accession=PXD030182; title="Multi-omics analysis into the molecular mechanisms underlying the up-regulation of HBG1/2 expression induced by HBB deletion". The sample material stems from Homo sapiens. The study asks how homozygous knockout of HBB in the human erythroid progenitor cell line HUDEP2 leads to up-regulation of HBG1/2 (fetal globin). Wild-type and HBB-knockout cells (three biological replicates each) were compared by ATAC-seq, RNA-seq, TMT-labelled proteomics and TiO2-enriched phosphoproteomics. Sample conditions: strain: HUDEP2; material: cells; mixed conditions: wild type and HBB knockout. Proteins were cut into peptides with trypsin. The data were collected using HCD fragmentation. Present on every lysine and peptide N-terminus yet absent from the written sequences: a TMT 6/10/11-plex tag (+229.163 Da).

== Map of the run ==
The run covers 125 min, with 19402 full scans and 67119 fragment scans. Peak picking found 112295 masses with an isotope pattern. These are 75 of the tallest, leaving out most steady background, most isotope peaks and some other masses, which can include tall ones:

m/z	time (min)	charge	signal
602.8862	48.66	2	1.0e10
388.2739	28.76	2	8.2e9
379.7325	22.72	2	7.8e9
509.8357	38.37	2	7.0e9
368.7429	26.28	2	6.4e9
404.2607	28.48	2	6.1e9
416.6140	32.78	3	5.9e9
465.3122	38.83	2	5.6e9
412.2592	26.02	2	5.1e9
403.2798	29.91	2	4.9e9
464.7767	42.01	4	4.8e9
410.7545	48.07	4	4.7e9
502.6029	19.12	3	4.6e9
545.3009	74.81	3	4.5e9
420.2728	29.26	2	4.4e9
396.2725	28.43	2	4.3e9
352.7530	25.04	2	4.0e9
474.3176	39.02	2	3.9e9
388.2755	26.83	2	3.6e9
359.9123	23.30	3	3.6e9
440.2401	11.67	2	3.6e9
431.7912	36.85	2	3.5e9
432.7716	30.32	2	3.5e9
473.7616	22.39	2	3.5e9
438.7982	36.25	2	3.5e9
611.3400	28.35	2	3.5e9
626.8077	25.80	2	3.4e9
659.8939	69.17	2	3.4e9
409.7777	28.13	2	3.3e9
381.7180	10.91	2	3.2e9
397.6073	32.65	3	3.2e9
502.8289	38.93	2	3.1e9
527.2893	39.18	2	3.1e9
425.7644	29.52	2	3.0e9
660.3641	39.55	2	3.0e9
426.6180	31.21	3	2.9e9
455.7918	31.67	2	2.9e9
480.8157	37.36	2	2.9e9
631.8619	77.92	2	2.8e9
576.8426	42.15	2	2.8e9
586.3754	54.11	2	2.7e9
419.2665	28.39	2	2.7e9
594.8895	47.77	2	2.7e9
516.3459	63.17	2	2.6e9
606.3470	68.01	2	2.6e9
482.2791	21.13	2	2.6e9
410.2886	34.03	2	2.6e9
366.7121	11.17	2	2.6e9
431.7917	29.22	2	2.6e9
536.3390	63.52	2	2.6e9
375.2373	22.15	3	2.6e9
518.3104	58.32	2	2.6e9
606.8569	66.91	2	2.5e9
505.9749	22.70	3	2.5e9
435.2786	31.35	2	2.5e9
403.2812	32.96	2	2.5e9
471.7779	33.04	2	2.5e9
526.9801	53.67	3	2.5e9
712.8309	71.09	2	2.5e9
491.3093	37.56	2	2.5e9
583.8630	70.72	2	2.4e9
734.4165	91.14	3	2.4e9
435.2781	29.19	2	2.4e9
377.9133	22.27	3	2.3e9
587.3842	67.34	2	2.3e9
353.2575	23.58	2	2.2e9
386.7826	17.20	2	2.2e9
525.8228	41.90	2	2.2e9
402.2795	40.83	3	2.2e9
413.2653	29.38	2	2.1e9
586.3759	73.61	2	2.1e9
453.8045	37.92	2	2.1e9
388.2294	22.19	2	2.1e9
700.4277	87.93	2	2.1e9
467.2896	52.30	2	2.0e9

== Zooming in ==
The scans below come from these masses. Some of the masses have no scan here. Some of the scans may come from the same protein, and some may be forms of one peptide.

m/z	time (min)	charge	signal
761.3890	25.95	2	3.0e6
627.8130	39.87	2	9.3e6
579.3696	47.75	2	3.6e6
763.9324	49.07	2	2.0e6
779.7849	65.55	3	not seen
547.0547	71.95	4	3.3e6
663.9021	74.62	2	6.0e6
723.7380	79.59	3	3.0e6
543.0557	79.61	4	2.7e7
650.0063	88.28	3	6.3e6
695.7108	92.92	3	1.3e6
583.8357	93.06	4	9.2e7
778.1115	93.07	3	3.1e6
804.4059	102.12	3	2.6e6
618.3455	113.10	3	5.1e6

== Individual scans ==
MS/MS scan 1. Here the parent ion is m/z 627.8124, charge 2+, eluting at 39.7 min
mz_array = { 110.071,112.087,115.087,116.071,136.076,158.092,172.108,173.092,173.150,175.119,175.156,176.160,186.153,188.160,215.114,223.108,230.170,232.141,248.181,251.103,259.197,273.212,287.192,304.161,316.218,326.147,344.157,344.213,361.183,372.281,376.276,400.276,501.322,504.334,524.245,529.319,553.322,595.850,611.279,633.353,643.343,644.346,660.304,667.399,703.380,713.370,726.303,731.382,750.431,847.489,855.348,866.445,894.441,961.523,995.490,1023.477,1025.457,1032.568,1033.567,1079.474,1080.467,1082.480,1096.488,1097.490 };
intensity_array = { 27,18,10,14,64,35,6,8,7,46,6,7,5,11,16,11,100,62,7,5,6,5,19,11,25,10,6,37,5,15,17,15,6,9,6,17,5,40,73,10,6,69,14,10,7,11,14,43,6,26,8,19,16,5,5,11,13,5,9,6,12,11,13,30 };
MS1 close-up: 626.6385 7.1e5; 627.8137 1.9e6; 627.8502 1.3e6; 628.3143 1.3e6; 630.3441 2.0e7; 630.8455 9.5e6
Proposed peptide: GLEDSYEGR, probability 99%
From: Putative phospholipase B-like 2 (PLBD2, Q8NHP8)
Ions assigned: 175.119 -> y1, 232.141 -> y2, 361.183 -> y3, 524.245 -> y4, 611.279 -> y5, 726.303 -> y6, 855.348 -> y7, 287.192 -> b1, 400.276 -> b2, 529.319 -> b3, 644.346 -> b4, 731.382 -> b5, 894.441 -> b6, 1023.477 -> b7, 158.092 -> y1-NH3, 215.114 -> y2-NH3, 344.157 -> y3-NH3, 713.370 -> b5-H2O, 259.197 -> a1, 372.281 -> a2, 501.322 -> a3, 703.380 -> a5, 866.445 -> a6, 995.490 -> a7, 223.108 -> internal-SY-CO, 251.103 -> internal-SY, 112.087 -> immonium R-NH3, 136.076 -> immonium Y, 230.170 -> intact tag

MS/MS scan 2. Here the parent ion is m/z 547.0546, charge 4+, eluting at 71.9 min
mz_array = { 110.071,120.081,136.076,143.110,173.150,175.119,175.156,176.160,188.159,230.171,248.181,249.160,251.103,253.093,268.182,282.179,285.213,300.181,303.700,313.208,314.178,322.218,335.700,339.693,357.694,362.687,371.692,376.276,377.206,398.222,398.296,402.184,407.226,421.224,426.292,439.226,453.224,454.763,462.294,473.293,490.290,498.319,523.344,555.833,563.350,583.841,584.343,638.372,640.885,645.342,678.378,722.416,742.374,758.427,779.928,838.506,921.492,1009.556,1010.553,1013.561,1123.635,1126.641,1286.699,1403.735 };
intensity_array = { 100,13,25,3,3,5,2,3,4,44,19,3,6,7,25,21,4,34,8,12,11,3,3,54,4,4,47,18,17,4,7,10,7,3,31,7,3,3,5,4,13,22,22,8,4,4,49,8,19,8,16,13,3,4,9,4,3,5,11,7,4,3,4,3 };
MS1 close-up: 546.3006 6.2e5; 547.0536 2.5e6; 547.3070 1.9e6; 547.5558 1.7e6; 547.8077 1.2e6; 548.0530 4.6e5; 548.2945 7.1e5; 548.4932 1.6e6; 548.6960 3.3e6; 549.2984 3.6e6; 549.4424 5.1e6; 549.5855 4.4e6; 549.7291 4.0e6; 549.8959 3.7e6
Proposed peptide: M(ox)LHDYIGDKDFK, probability 99%
From: Puromycin-sensitive aminopeptidase (NPEPPS, P55786) (or a close relative)
Ions assigned: 376.276 -> y1, 523.344 -> y2, 638.372 -> y3, 498.319 -> y4^2, 555.833 -> y5^2, 584.343 -> y6^2, 640.885 -> y7^2, 722.416 -> y8^2, 779.928 -> y9^2, 377.206 -> b1, 490.290 -> b2, 314.178 -> b3^2, 742.374 -> b4, 371.692 -> b4^2, 453.224 -> b5^2, 426.292 -> b2-CH4SO, 563.350 -> b3-CH4SO, 678.378 -> b4-CH4SO, 362.687 -> b4-H2O^2, 462.294 -> a2, 253.093 -> internal-HD, 473.293 -> internal-DK, 645.342 -> internal-GDKD, 110.071 -> immonium H, 120.081 -> immonium F, 136.076 -> immonium Y, 230.171 -> intact tag

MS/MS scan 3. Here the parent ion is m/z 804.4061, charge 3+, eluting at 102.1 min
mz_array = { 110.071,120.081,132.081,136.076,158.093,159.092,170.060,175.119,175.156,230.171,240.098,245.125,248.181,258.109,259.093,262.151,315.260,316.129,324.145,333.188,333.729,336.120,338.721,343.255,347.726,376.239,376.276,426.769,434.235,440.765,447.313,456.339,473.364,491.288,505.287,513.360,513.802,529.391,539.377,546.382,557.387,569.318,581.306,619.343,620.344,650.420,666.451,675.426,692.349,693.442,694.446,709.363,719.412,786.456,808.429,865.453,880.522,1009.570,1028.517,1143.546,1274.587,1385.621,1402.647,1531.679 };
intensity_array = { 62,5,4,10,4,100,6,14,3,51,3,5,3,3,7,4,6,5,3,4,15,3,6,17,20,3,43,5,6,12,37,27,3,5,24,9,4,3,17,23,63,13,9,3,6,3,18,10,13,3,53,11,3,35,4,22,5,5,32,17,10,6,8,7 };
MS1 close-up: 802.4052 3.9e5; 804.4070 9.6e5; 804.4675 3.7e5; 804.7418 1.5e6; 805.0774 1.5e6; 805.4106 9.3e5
Proposed peptide: LLTHWEQMDYGVQFTASR, probability 99%
From: ORM1-like protein 3 (ORMDL3, Q8N138)
Ions assigned: 175.119 -> y1, 262.151 -> y2, 333.188 -> y3, 434.235 -> y4, 581.306 -> y5, 709.363 -> y6, 808.429 -> y7, 865.453 -> y8, 1028.517 -> y9, 1143.546 -> y10, 1274.587 -> y11, 1402.647 -> y12, 1531.679 -> y13, 343.255 -> b1, 456.339 -> b2, 557.387 -> b3, 694.446 -> b4, 347.726 -> b4^2, 880.522 -> b5, 440.765 -> b5^2, 1009.570 -> b6, 505.287 -> b6^2, 569.318 -> b7^2, 692.349 -> b9^2, 158.093 -> y1-NH3, 245.125 -> y2-NH3, 1385.621 -> y12-NH3, 539.377 -> b3-H2O, 338.721 -> b4-H2O^2, 315.260 -> a1, 529.391 -> a3, 666.451 -> a4, 240.098 -> internal-EQ-H2O, 258.109 -> internal-EQ, 316.129 -> internal-WE, 324.145 -> internal-HW, 336.120 -> internal-DYG, 110.071 -> immonium H, 120.081 -> immonium F, 136.076 -> immonium Y, 159.092 -> immonium W, 230.171 -> intact tag

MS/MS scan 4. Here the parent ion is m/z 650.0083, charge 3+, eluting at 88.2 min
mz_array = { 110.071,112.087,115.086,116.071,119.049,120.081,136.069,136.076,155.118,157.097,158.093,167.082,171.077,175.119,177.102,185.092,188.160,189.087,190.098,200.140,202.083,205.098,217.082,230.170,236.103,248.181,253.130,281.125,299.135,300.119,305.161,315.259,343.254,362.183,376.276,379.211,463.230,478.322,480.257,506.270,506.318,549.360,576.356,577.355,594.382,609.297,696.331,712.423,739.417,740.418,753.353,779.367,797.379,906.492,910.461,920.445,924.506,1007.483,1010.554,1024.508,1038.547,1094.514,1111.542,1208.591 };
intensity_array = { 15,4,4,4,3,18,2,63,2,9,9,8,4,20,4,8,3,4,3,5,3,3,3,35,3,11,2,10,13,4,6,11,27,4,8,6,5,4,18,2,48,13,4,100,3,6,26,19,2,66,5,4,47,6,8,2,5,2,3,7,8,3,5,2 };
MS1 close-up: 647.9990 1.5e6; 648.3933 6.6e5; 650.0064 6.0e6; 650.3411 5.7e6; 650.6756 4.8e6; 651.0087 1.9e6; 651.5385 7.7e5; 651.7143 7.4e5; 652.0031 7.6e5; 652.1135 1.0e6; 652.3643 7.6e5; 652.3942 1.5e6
Proposed peptide: IYAYPSNITSETGFR, probability 99%
From: Transmembrane protein 192 (TMEM192, Q8IY95)
Ions assigned: 175.119 -> y1, 379.211 -> y3, 480.257 -> y4, 609.297 -> y5, 696.331 -> y6, 797.379 -> y7, 910.461 -> y8, 1024.508 -> y9, 1111.542 -> y10, 1208.591 -> y11, 343.254 -> b1, 506.318 -> b2, 577.355 -> b3, 740.418 -> b4, 924.506 -> b6, 1038.547 -> b7, 158.093 -> y1-NH3, 305.161 -> y2-NH3, 362.183 -> y3-NH3, 463.230 -> y4-NH3, 779.367 -> y7-H2O, 1007.483 -> y9-NH3, 1094.514 -> y10-NH3, 906.492 -> b6-H2O, 315.259 -> a1, 478.322 -> a2, 549.360 -> a3, 712.423 -> a4, 1010.554 -> a7, 157.097 -> internal-PS-CO, 167.082 -> internal-PS-H2O, 171.077 -> internal-TS-H2O, 177.102 -> internal-GF-CO, 185.092 -> internal-PS, 189.087 -> internal-TS, 202.083 -> internal-SN, 205.098 -> internal-GF, 217.082 -> internal-SE, 281.125 -> internal-PSN-H2O, 299.135 -> internal-PSN, 112.087 -> immonium R-NH3, 120.081 -> immonium F, 136.076 -> immonium Y, 230.170 -> intact tag

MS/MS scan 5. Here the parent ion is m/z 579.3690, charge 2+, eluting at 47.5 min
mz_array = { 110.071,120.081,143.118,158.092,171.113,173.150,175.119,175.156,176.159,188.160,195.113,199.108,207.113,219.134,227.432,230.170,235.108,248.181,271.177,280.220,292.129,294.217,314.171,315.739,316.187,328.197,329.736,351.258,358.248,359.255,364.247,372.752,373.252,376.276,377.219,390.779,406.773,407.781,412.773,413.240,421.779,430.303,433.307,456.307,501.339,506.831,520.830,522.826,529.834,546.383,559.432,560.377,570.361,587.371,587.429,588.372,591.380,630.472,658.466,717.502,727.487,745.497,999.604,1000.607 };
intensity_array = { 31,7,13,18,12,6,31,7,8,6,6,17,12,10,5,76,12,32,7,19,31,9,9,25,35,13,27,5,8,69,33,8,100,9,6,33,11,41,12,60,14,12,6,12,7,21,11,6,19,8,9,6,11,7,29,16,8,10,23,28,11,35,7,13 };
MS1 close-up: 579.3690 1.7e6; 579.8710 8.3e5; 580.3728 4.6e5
Proposed peptide: KASPPTV, probability 85%
From: Puromycin-sensitive aminopeptidase (NPEPPS, P55786)
Ions assigned: 219.134 -> y2, 316.187 -> y3, 413.240 -> y4, 587.429 -> b1, 658.466 -> b2, 745.497 -> b3, 421.779 -> b4^2, 520.830 -> b6^2, 727.487 -> b3-H2O, 412.773 -> b4-H2O^2, 559.432 -> a1, 630.472 -> a2, 717.502 -> a3, 570.361 -> precursor-H2O^2, 230.170 -> intact tag

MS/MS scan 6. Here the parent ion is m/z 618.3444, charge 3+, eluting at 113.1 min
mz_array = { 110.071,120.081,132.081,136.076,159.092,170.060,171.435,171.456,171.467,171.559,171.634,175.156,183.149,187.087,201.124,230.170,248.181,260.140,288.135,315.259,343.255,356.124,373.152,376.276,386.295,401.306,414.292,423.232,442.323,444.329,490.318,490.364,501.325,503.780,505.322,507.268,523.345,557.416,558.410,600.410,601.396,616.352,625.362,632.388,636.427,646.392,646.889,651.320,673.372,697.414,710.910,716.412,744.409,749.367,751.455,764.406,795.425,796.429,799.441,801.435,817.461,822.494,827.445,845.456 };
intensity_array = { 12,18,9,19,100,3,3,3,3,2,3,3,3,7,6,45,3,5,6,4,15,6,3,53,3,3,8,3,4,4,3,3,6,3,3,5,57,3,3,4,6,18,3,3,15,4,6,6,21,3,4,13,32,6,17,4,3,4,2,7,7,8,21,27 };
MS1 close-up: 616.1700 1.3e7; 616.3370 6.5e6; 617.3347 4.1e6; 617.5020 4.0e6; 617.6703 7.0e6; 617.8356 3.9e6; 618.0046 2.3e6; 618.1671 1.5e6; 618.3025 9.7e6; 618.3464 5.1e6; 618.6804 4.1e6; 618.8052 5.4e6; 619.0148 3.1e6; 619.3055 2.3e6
Proposed peptide: LASDGATWADIFK, probability 99%
From: Putative phospholipase B-like 2 (PLBD2, Q8NHP8)
Ions assigned: 376.276 -> y1, 523.345 -> y2, 636.427 -> y3, 751.455 -> y4, 822.494 -> y5, 343.255 -> b1, 414.292 -> b2, 501.325 -> b3, 616.352 -> b4, 673.372 -> b5, 744.409 -> b6, 845.456 -> b7, 827.445 -> b7-H2O, 315.259 -> a1, 386.295 -> a2, 716.412 -> a6, 817.461 -> a7, 260.140 -> internal-TW-CO, 288.135 -> internal-TW, 373.152 -> internal-WAD, 120.081 -> immonium F, 159.092 -> immonium W, 230.170 -> intact tag

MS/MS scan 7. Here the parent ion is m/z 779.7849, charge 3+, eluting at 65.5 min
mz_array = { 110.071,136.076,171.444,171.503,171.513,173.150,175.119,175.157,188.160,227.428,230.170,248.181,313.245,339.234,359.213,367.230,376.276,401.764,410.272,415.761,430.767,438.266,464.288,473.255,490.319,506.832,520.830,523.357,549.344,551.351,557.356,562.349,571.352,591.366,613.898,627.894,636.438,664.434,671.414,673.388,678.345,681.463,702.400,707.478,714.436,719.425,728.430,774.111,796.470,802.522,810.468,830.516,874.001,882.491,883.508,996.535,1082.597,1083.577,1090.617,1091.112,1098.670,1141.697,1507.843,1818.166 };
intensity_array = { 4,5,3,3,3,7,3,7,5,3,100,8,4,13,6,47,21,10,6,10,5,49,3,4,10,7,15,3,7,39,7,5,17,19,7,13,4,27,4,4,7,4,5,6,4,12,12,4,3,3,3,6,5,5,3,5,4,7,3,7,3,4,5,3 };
Proposed peptide: ENKPLTLSNYQTNK, probability 99%
From: Cystatin-B (CSTB, P04080)
Ions assigned: 376.276 -> y1, 490.319 -> y2, 591.366 -> y3, 719.425 -> y4, 882.491 -> y5, 996.535 -> y6, 1083.577 -> y7, 1507.843 -> y11, 359.213 -> b1, 473.255 -> b2, 830.516 -> b3, 415.761 -> b3^2, 464.288 -> b4^2, 520.830 -> b5^2, 1141.697 -> b6, 571.352 -> b6^2, 627.894 -> b7^2, 671.414 -> b8^2, 728.430 -> b9^2, 874.001 -> b11^2, 702.400 -> y4-NH3, 562.349 -> b6-H2O^2, 802.522 -> a3, 774.111 -> precursor-NH3^3, 136.076 -> immonium Y, 230.170 -> intact tag

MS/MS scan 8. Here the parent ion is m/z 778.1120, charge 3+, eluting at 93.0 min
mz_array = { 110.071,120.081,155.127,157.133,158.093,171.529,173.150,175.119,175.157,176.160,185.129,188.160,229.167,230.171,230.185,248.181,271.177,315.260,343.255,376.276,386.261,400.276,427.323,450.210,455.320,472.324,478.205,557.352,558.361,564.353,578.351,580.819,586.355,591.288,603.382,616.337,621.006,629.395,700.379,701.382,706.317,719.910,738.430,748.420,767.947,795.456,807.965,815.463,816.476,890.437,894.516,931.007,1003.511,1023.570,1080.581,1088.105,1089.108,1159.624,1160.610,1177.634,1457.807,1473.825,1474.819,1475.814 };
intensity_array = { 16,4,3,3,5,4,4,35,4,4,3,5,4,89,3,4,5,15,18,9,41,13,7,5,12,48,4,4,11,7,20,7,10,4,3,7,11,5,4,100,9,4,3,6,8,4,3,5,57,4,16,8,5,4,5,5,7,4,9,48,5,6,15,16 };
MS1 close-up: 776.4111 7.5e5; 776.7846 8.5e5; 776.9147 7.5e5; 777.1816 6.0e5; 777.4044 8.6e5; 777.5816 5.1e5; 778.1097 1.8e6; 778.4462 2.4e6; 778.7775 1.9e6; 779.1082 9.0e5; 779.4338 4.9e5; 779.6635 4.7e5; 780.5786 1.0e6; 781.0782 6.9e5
Proposed peptide: LGWDPKPGEGHLDALLR, probability 99%
From: Puromycin-sensitive aminopeptidase (NPEPPS, P55786)
Ions assigned: 175.119 -> y1, 472.324 -> y4, 894.516 -> y8, 1080.581 -> y10, 1177.634 -> y11, 767.947 -> y12^2, 816.476 -> y13^2, 343.255 -> b1, 400.276 -> b2, 586.355 -> b3, 701.382 -> b4, 578.351 -> b6^2, 719.910 -> b9^2, 748.420 -> b10^2, 931.007 -> b13^2, 158.093 -> y1-NH3, 271.177 -> y2-NH3, 1159.624 -> y11-H2O, 1160.610 -> y11-NH3, 807.965 -> y13-NH3^2, 315.260 -> a1, 558.361 -> a3, 157.133 -> internal-AL-CO, 185.129 -> internal-AL, 427.323 -> internal-PK-CO, 455.320 -> internal-PK, 478.205 -> internal-PGEGH, 591.288 -> internal-PGEGHL, 795.456 -> internal-PKPGEG, 110.071 -> immonium H, 230.171 -> intact tag

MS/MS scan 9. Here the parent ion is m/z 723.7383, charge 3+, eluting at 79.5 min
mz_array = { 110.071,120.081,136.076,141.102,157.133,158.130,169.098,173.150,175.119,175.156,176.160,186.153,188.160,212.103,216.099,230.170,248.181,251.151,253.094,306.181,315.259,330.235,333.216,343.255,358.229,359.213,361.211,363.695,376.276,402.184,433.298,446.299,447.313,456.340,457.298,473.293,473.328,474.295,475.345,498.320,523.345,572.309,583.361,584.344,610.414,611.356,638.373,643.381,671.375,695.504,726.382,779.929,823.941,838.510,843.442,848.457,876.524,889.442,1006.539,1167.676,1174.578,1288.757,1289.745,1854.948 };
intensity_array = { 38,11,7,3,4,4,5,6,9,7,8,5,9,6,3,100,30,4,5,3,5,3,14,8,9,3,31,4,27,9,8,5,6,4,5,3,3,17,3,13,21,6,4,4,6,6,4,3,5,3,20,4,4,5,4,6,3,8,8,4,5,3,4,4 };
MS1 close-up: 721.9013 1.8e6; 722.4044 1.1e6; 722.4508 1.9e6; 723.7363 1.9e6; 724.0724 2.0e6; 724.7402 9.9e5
Against scan 2, this peptide measures about 16.00 Da lighter. Recurring here: that scan's y1, y2, y3, y4^2, y6^2 and y9^2. Shifted by that mass, divided by the ion's charge: that scan's b1 to 361.211, b2 to 474.295, b3^2 to 306.181, b4 to 726.382, b4^2 to 363.695.
Proposed peptide: MLHDYIGDKDFK, probability 99%
From: Puromycin-sensitive aminopeptidase (NPEPPS, P55786) (or a close relative)
Ions assigned: 376.276 -> y1, 523.345 -> y2, 638.373 -> y3, 498.320 -> y4^2, 1167.676 -> y6, 584.344 -> y6^2, 779.929 -> y9^2, 848.457 -> y10^2, 361.211 -> b1, 474.295 -> b2, 611.356 -> b3, 306.181 -> b3^2, 726.382 -> b4, 363.695 -> b4^2, 889.442 -> b5, 1174.578 -> b8, 823.941 -> b10^2, 333.216 -> a1, 446.299 -> a2, 583.361 -> a3, 251.151 -> internal-LH, 253.094 -> internal-HD, 473.293 -> internal-DK, 110.071 -> immonium H, 120.081 -> immonium F, 136.076 -> immonium Y, 230.170 -> intact tag

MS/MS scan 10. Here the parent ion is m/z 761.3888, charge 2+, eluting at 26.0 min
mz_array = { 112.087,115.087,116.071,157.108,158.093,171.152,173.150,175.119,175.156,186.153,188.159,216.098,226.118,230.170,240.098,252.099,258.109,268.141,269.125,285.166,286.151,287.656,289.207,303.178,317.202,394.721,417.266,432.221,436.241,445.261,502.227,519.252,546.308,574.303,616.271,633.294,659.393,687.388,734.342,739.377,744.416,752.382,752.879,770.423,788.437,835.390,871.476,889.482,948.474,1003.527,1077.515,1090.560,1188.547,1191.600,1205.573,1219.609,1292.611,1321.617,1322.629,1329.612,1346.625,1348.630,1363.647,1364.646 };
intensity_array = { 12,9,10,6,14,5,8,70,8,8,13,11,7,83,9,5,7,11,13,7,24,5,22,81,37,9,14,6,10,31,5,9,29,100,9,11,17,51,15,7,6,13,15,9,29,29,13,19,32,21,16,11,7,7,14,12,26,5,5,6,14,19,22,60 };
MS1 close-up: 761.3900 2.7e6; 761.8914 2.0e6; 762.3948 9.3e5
Proposed peptide: SQEITTNSEQR, probability 99%
From: Cell division control protein 6 homolog (CDC6, Q99741)
Ions assigned: 175.119 -> y1, 303.178 -> y2, 432.221 -> y3, 519.252 -> y4, 633.294 -> y5, 734.342 -> y6, 835.390 -> y7, 948.474 -> y8, 1077.515 -> y9, 1205.573 -> y10, 317.202 -> b1, 445.261 -> b2, 574.303 -> b3, 687.388 -> b4, 788.437 -> b5, 889.482 -> b6, 1003.527 -> b7, 1090.560 -> b8, 1219.609 -> b9, 157.108 -> y1-H2O, 158.093 -> y1-NH3, 285.166 -> y2-H2O, 286.151 -> y2-NH3, 502.227 -> y4-NH3, 616.271 -> y5-NH3, 1188.547 -> y10-NH3, 770.423 -> b5-H2O, 871.476 -> b6-H2O, 289.207 -> a1, 417.266 -> a2, 546.308 -> a3, 659.393 -> a4, 1191.600 -> a9, 752.382 -> precursor-H2O^2, 752.879 -> precursor-NH3^2, 216.098 -> internal-TN, 240.098 -> internal-QE-H2O, 258.109 -> internal-QE, 112.087 -> immonium R-NH3, 230.170 -> intact tag

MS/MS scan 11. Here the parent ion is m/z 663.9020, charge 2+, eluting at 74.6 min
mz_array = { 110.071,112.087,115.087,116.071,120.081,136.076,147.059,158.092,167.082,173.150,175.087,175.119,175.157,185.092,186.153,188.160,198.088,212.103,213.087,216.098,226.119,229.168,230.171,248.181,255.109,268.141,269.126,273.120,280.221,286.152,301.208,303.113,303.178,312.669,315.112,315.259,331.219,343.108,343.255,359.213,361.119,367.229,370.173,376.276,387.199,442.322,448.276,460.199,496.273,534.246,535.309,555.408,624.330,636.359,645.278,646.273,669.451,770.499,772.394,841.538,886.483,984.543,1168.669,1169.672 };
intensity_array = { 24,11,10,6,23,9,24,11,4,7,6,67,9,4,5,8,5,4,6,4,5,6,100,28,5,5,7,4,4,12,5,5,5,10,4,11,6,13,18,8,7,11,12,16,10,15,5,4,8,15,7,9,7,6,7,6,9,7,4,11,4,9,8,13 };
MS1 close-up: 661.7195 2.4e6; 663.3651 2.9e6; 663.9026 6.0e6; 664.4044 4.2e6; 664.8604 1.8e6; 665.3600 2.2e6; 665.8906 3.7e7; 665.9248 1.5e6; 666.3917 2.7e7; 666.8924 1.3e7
Proposed peptide: LVLNTAVPDR, probability 99%
From: Cell division control protein 6 homolog (CDC6, Q99741)
Ions assigned: 175.119 -> y1, 387.199 -> y3, 772.394 -> y7, 984.543 -> y9, 343.255 -> b1, 442.322 -> b2, 555.408 -> b3, 669.451 -> b4, 770.499 -> b5, 841.538 -> b6, 158.092 -> y1-NH3, 273.120 -> y2-NH3, 370.173 -> y3-NH3, 315.259 -> a1, 112.087 -> immonium R-NH3, 230.171 -> intact tag

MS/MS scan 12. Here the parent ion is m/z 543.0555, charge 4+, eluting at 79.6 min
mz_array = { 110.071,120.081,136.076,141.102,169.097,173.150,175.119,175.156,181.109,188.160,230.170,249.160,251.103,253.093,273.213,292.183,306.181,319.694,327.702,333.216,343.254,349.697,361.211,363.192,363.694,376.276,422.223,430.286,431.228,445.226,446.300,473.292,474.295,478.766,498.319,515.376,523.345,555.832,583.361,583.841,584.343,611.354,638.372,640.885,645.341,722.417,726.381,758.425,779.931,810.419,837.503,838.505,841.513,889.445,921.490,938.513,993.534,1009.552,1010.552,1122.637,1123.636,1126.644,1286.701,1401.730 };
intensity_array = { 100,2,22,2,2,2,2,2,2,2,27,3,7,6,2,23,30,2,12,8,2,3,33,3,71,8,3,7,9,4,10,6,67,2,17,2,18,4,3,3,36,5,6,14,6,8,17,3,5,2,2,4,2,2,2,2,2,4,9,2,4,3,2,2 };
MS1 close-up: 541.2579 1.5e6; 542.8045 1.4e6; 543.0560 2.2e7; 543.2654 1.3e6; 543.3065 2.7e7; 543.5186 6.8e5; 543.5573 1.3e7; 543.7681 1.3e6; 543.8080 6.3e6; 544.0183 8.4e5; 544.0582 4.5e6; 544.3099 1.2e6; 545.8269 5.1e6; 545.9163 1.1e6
The same neutral mass as scan 9, at another charge and at about the same time. Recurring here: scan 9's b4^2, b5, y1, y2, y3, y4^2, y6^2 and y9^2.
Proposed peptide: MLHDYIGDKDFK, probability 99%
From: Puromycin-sensitive aminopeptidase (NPEPPS, P55786) (or a close relative)
Ions assigned: 376.276 -> y1, 523.345 -> y2, 638.372 -> y3, 498.319 -> y4^2, 555.832 -> y5^2, 584.343 -> y6^2, 640.885 -> y7^2, 722.417 -> y8^2, 779.931 -> y9^2, 361.211 -> b1, 474.295 -> b2, 611.354 -> b3, 306.181 -> b3^2, 726.381 -> b4, 363.694 -> b4^2, 889.445 -> b5, 445.226 -> b5^2, 333.216 -> a1, 446.300 -> a2, 583.361 -> a3, 253.093 -> internal-HD, 473.292 -> internal-DK, 645.341 -> internal-GDKD, 110.071 -> immonium H, 120.081 -> immonium F, 136.076 -> immonium Y, 230.170 -> intact tag

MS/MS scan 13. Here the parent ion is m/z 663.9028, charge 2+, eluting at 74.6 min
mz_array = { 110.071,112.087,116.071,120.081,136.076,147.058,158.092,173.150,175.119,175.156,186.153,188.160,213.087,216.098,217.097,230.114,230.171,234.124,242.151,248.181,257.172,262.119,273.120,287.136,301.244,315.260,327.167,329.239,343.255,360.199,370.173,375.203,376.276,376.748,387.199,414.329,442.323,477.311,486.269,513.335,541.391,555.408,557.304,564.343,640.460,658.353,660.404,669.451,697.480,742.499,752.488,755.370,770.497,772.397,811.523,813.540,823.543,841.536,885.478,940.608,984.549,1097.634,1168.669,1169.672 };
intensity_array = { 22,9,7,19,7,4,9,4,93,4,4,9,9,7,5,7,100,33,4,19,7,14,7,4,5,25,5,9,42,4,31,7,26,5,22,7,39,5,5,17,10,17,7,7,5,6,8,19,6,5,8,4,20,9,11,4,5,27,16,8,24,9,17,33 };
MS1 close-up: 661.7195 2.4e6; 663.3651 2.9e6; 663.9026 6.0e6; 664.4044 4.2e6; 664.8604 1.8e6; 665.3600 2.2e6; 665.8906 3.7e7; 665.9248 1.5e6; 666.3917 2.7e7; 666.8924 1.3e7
The same precursor as scan 11 and at about the same time. The peaks in common include scan 11's b3, b4, b5, b6, y1, y3, y7 and y9.
Proposed peptide: LVLNTAVPDR, probability 99%
From: Cell division control protein 6 homolog (CDC6, Q99741)
Ions assigned: 175.119 -> y1, 387.199 -> y3, 486.269 -> y4, 557.304 -> y5, 658.353 -> y6, 772.397 -> y7, 885.478 -> y8, 984.549 -> y9, 343.255 -> b1, 442.323 -> b2, 555.408 -> b3, 669.451 -> b4, 770.497 -> b5, 841.536 -> b6, 940.608 -> b7, 158.092 -> y1-NH3, 273.120 -> y2-NH3, 370.173 -> y3-NH3, 755.370 -> y7-NH3, 752.488 -> b5-H2O, 315.260 -> a1, 414.329 -> a2, 742.499 -> a5, 813.540 -> a6, 213.087 -> internal-PD, 216.098 -> internal-NT, 287.136 -> internal-NTA, 112.087 -> immonium R-NH3, 230.171 -> intact tag

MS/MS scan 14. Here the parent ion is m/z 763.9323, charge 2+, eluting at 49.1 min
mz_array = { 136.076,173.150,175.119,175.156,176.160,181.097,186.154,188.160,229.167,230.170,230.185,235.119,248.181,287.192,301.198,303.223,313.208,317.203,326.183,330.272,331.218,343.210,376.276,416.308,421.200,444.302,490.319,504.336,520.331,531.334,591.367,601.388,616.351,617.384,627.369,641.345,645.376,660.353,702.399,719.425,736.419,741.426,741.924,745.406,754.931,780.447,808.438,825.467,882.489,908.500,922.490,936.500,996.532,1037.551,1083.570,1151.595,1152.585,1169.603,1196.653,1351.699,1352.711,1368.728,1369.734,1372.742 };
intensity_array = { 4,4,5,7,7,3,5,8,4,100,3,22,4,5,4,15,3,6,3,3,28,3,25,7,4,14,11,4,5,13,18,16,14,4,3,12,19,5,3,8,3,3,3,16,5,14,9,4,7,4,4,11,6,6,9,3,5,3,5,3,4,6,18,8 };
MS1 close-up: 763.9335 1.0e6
Relative to scan 7, the neutral mass is about 810.48 Da lighter. The peaks in common include scan 7's y1, y2, y3, y4, y5, y6 and y7. Shifted by that mass: that scan's b6 to 331.218 (b1 here).
Proposed peptide: TLSNYQTNK, probability 99%
From: Cystatin-B (CSTB, P04080)
Ions assigned: 376.276 -> y1, 490.319 -> y2, 591.367 -> y3, 719.425 -> y4, 882.489 -> y5, 996.532 -> y6, 1083.570 -> y7, 1196.653 -> y8, 331.218 -> b1, 444.302 -> b2, 531.334 -> b3, 645.376 -> b4, 808.438 -> b5, 936.500 -> b6, 1037.551 -> b7, 1151.595 -> b8, 702.399 -> y4-NH3, 627.369 -> b4-H2O, 303.223 -> a1, 416.308 -> a2, 617.384 -> a4, 780.447 -> a5, 908.500 -> a6, 754.931 -> precursor-H2O^2, 136.076 -> immonium Y, 230.170 -> intact tag

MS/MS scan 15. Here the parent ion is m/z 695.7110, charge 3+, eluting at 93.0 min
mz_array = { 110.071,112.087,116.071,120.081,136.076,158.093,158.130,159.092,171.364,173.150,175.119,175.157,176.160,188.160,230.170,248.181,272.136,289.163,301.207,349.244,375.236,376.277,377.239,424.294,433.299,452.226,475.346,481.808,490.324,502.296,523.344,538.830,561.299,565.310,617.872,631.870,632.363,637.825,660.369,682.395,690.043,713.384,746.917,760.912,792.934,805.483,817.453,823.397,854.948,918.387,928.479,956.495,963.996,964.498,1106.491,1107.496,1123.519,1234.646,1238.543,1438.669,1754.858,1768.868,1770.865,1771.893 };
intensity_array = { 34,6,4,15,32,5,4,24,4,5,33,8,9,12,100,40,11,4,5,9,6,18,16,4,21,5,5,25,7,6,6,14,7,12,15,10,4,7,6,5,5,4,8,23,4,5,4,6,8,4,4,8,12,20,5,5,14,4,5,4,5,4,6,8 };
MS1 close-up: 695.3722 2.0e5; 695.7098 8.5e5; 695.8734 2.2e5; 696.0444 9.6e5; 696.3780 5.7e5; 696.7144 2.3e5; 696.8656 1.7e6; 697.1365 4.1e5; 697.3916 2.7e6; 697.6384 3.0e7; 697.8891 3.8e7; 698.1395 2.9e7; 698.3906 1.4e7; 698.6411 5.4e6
Proposed peptide: FIKDNWEELYNR, probability 99%
From: Puromycin-sensitive aminopeptidase (NPEPPS, P55786)
Ions assigned: 175.119 -> y1, 289.163 -> y2, 452.226 -> y3, 565.310 -> y4, 823.397 -> y6, 1123.519 -> y8, 1238.543 -> y9, 854.948 -> y11^2, 377.239 -> b1, 490.324 -> b2, 424.294 -> b3^2, 481.808 -> b4^2, 538.830 -> b5^2, 631.870 -> b6^2, 760.912 -> b8^2, 817.453 -> b9^2, 158.093 -> y1-NH3, 272.136 -> y2-NH3, 1106.491 -> y8-NH3, 349.244 -> a1, 690.043 -> precursor-NH3^3, 112.087 -> immonium R-NH3, 120.081 -> immonium F, 136.076 -> immonium Y, 159.092 -> immonium W, 230.170 -> intact tag, 1107.496 -> y8-NH3 M+1

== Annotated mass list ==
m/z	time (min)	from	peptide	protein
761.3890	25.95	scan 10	SQEITTNSEQR	CDC6
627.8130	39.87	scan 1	GLEDSYEGR	PLBD2
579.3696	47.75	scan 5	KASPPTV	NPEPPS
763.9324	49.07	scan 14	TLSNYQTNK	CSTB
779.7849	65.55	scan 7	ENKPLTLSNYQTNK	CSTB
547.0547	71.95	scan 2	M(ox)LHDYIGDKDFK	NPEPPS (or a close relative)
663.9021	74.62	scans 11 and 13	LVLNTAVPDR	CDC6
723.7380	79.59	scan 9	MLHDYIGDKDFK	NPEPPS (or a close relative)
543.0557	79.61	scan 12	MLHDYIGDKDFK	NPEPPS (or a close relative)
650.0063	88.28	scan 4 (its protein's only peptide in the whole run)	IYAYPSNITSETGFR	TMEM192 (rests on one peptide)
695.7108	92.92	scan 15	FIKDNWEELYNR	NPEPPS
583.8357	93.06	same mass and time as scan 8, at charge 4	LGWDPKPGEGHLDALLR	NPEPPS
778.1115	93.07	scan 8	LGWDPKPGEGHLDALLR	NPEPPS
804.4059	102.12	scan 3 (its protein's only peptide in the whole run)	LLTHWEQMDYGVQFTASR	ORMDL3 (rests on one peptide)
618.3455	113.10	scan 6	LASDGATWADIFK	PLBD2

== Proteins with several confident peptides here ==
- Scans 1 and 6: 2 peptides of Putative phospholipase B-like 2 (PLBD2, Q8NHP8). These scans cover residues 191-199 and 355-367 of its 589 residues.
- Scans 2, 5, 8, 9, 12 and 15: 4 peptides of Puromycin-sensitive aminopeptidase (NPEPPS, P55786). These scans cover residues 447-458, 690-706, 830-841 and 913-919 of its 919 residues. 1 of the peptides could also come from a close relative.
- Scans 7 and 14: 2 peptides of Cystatin-B (CSTB, P04080). These scans cover residues 76-89 of its 98 residues.
- Scans 10, 11 and 13: 2 peptides of Cell division control protein 6 homolog (CDC6, Q99741). These scans cover residues 127-137 and 162-171 of its 560 residues.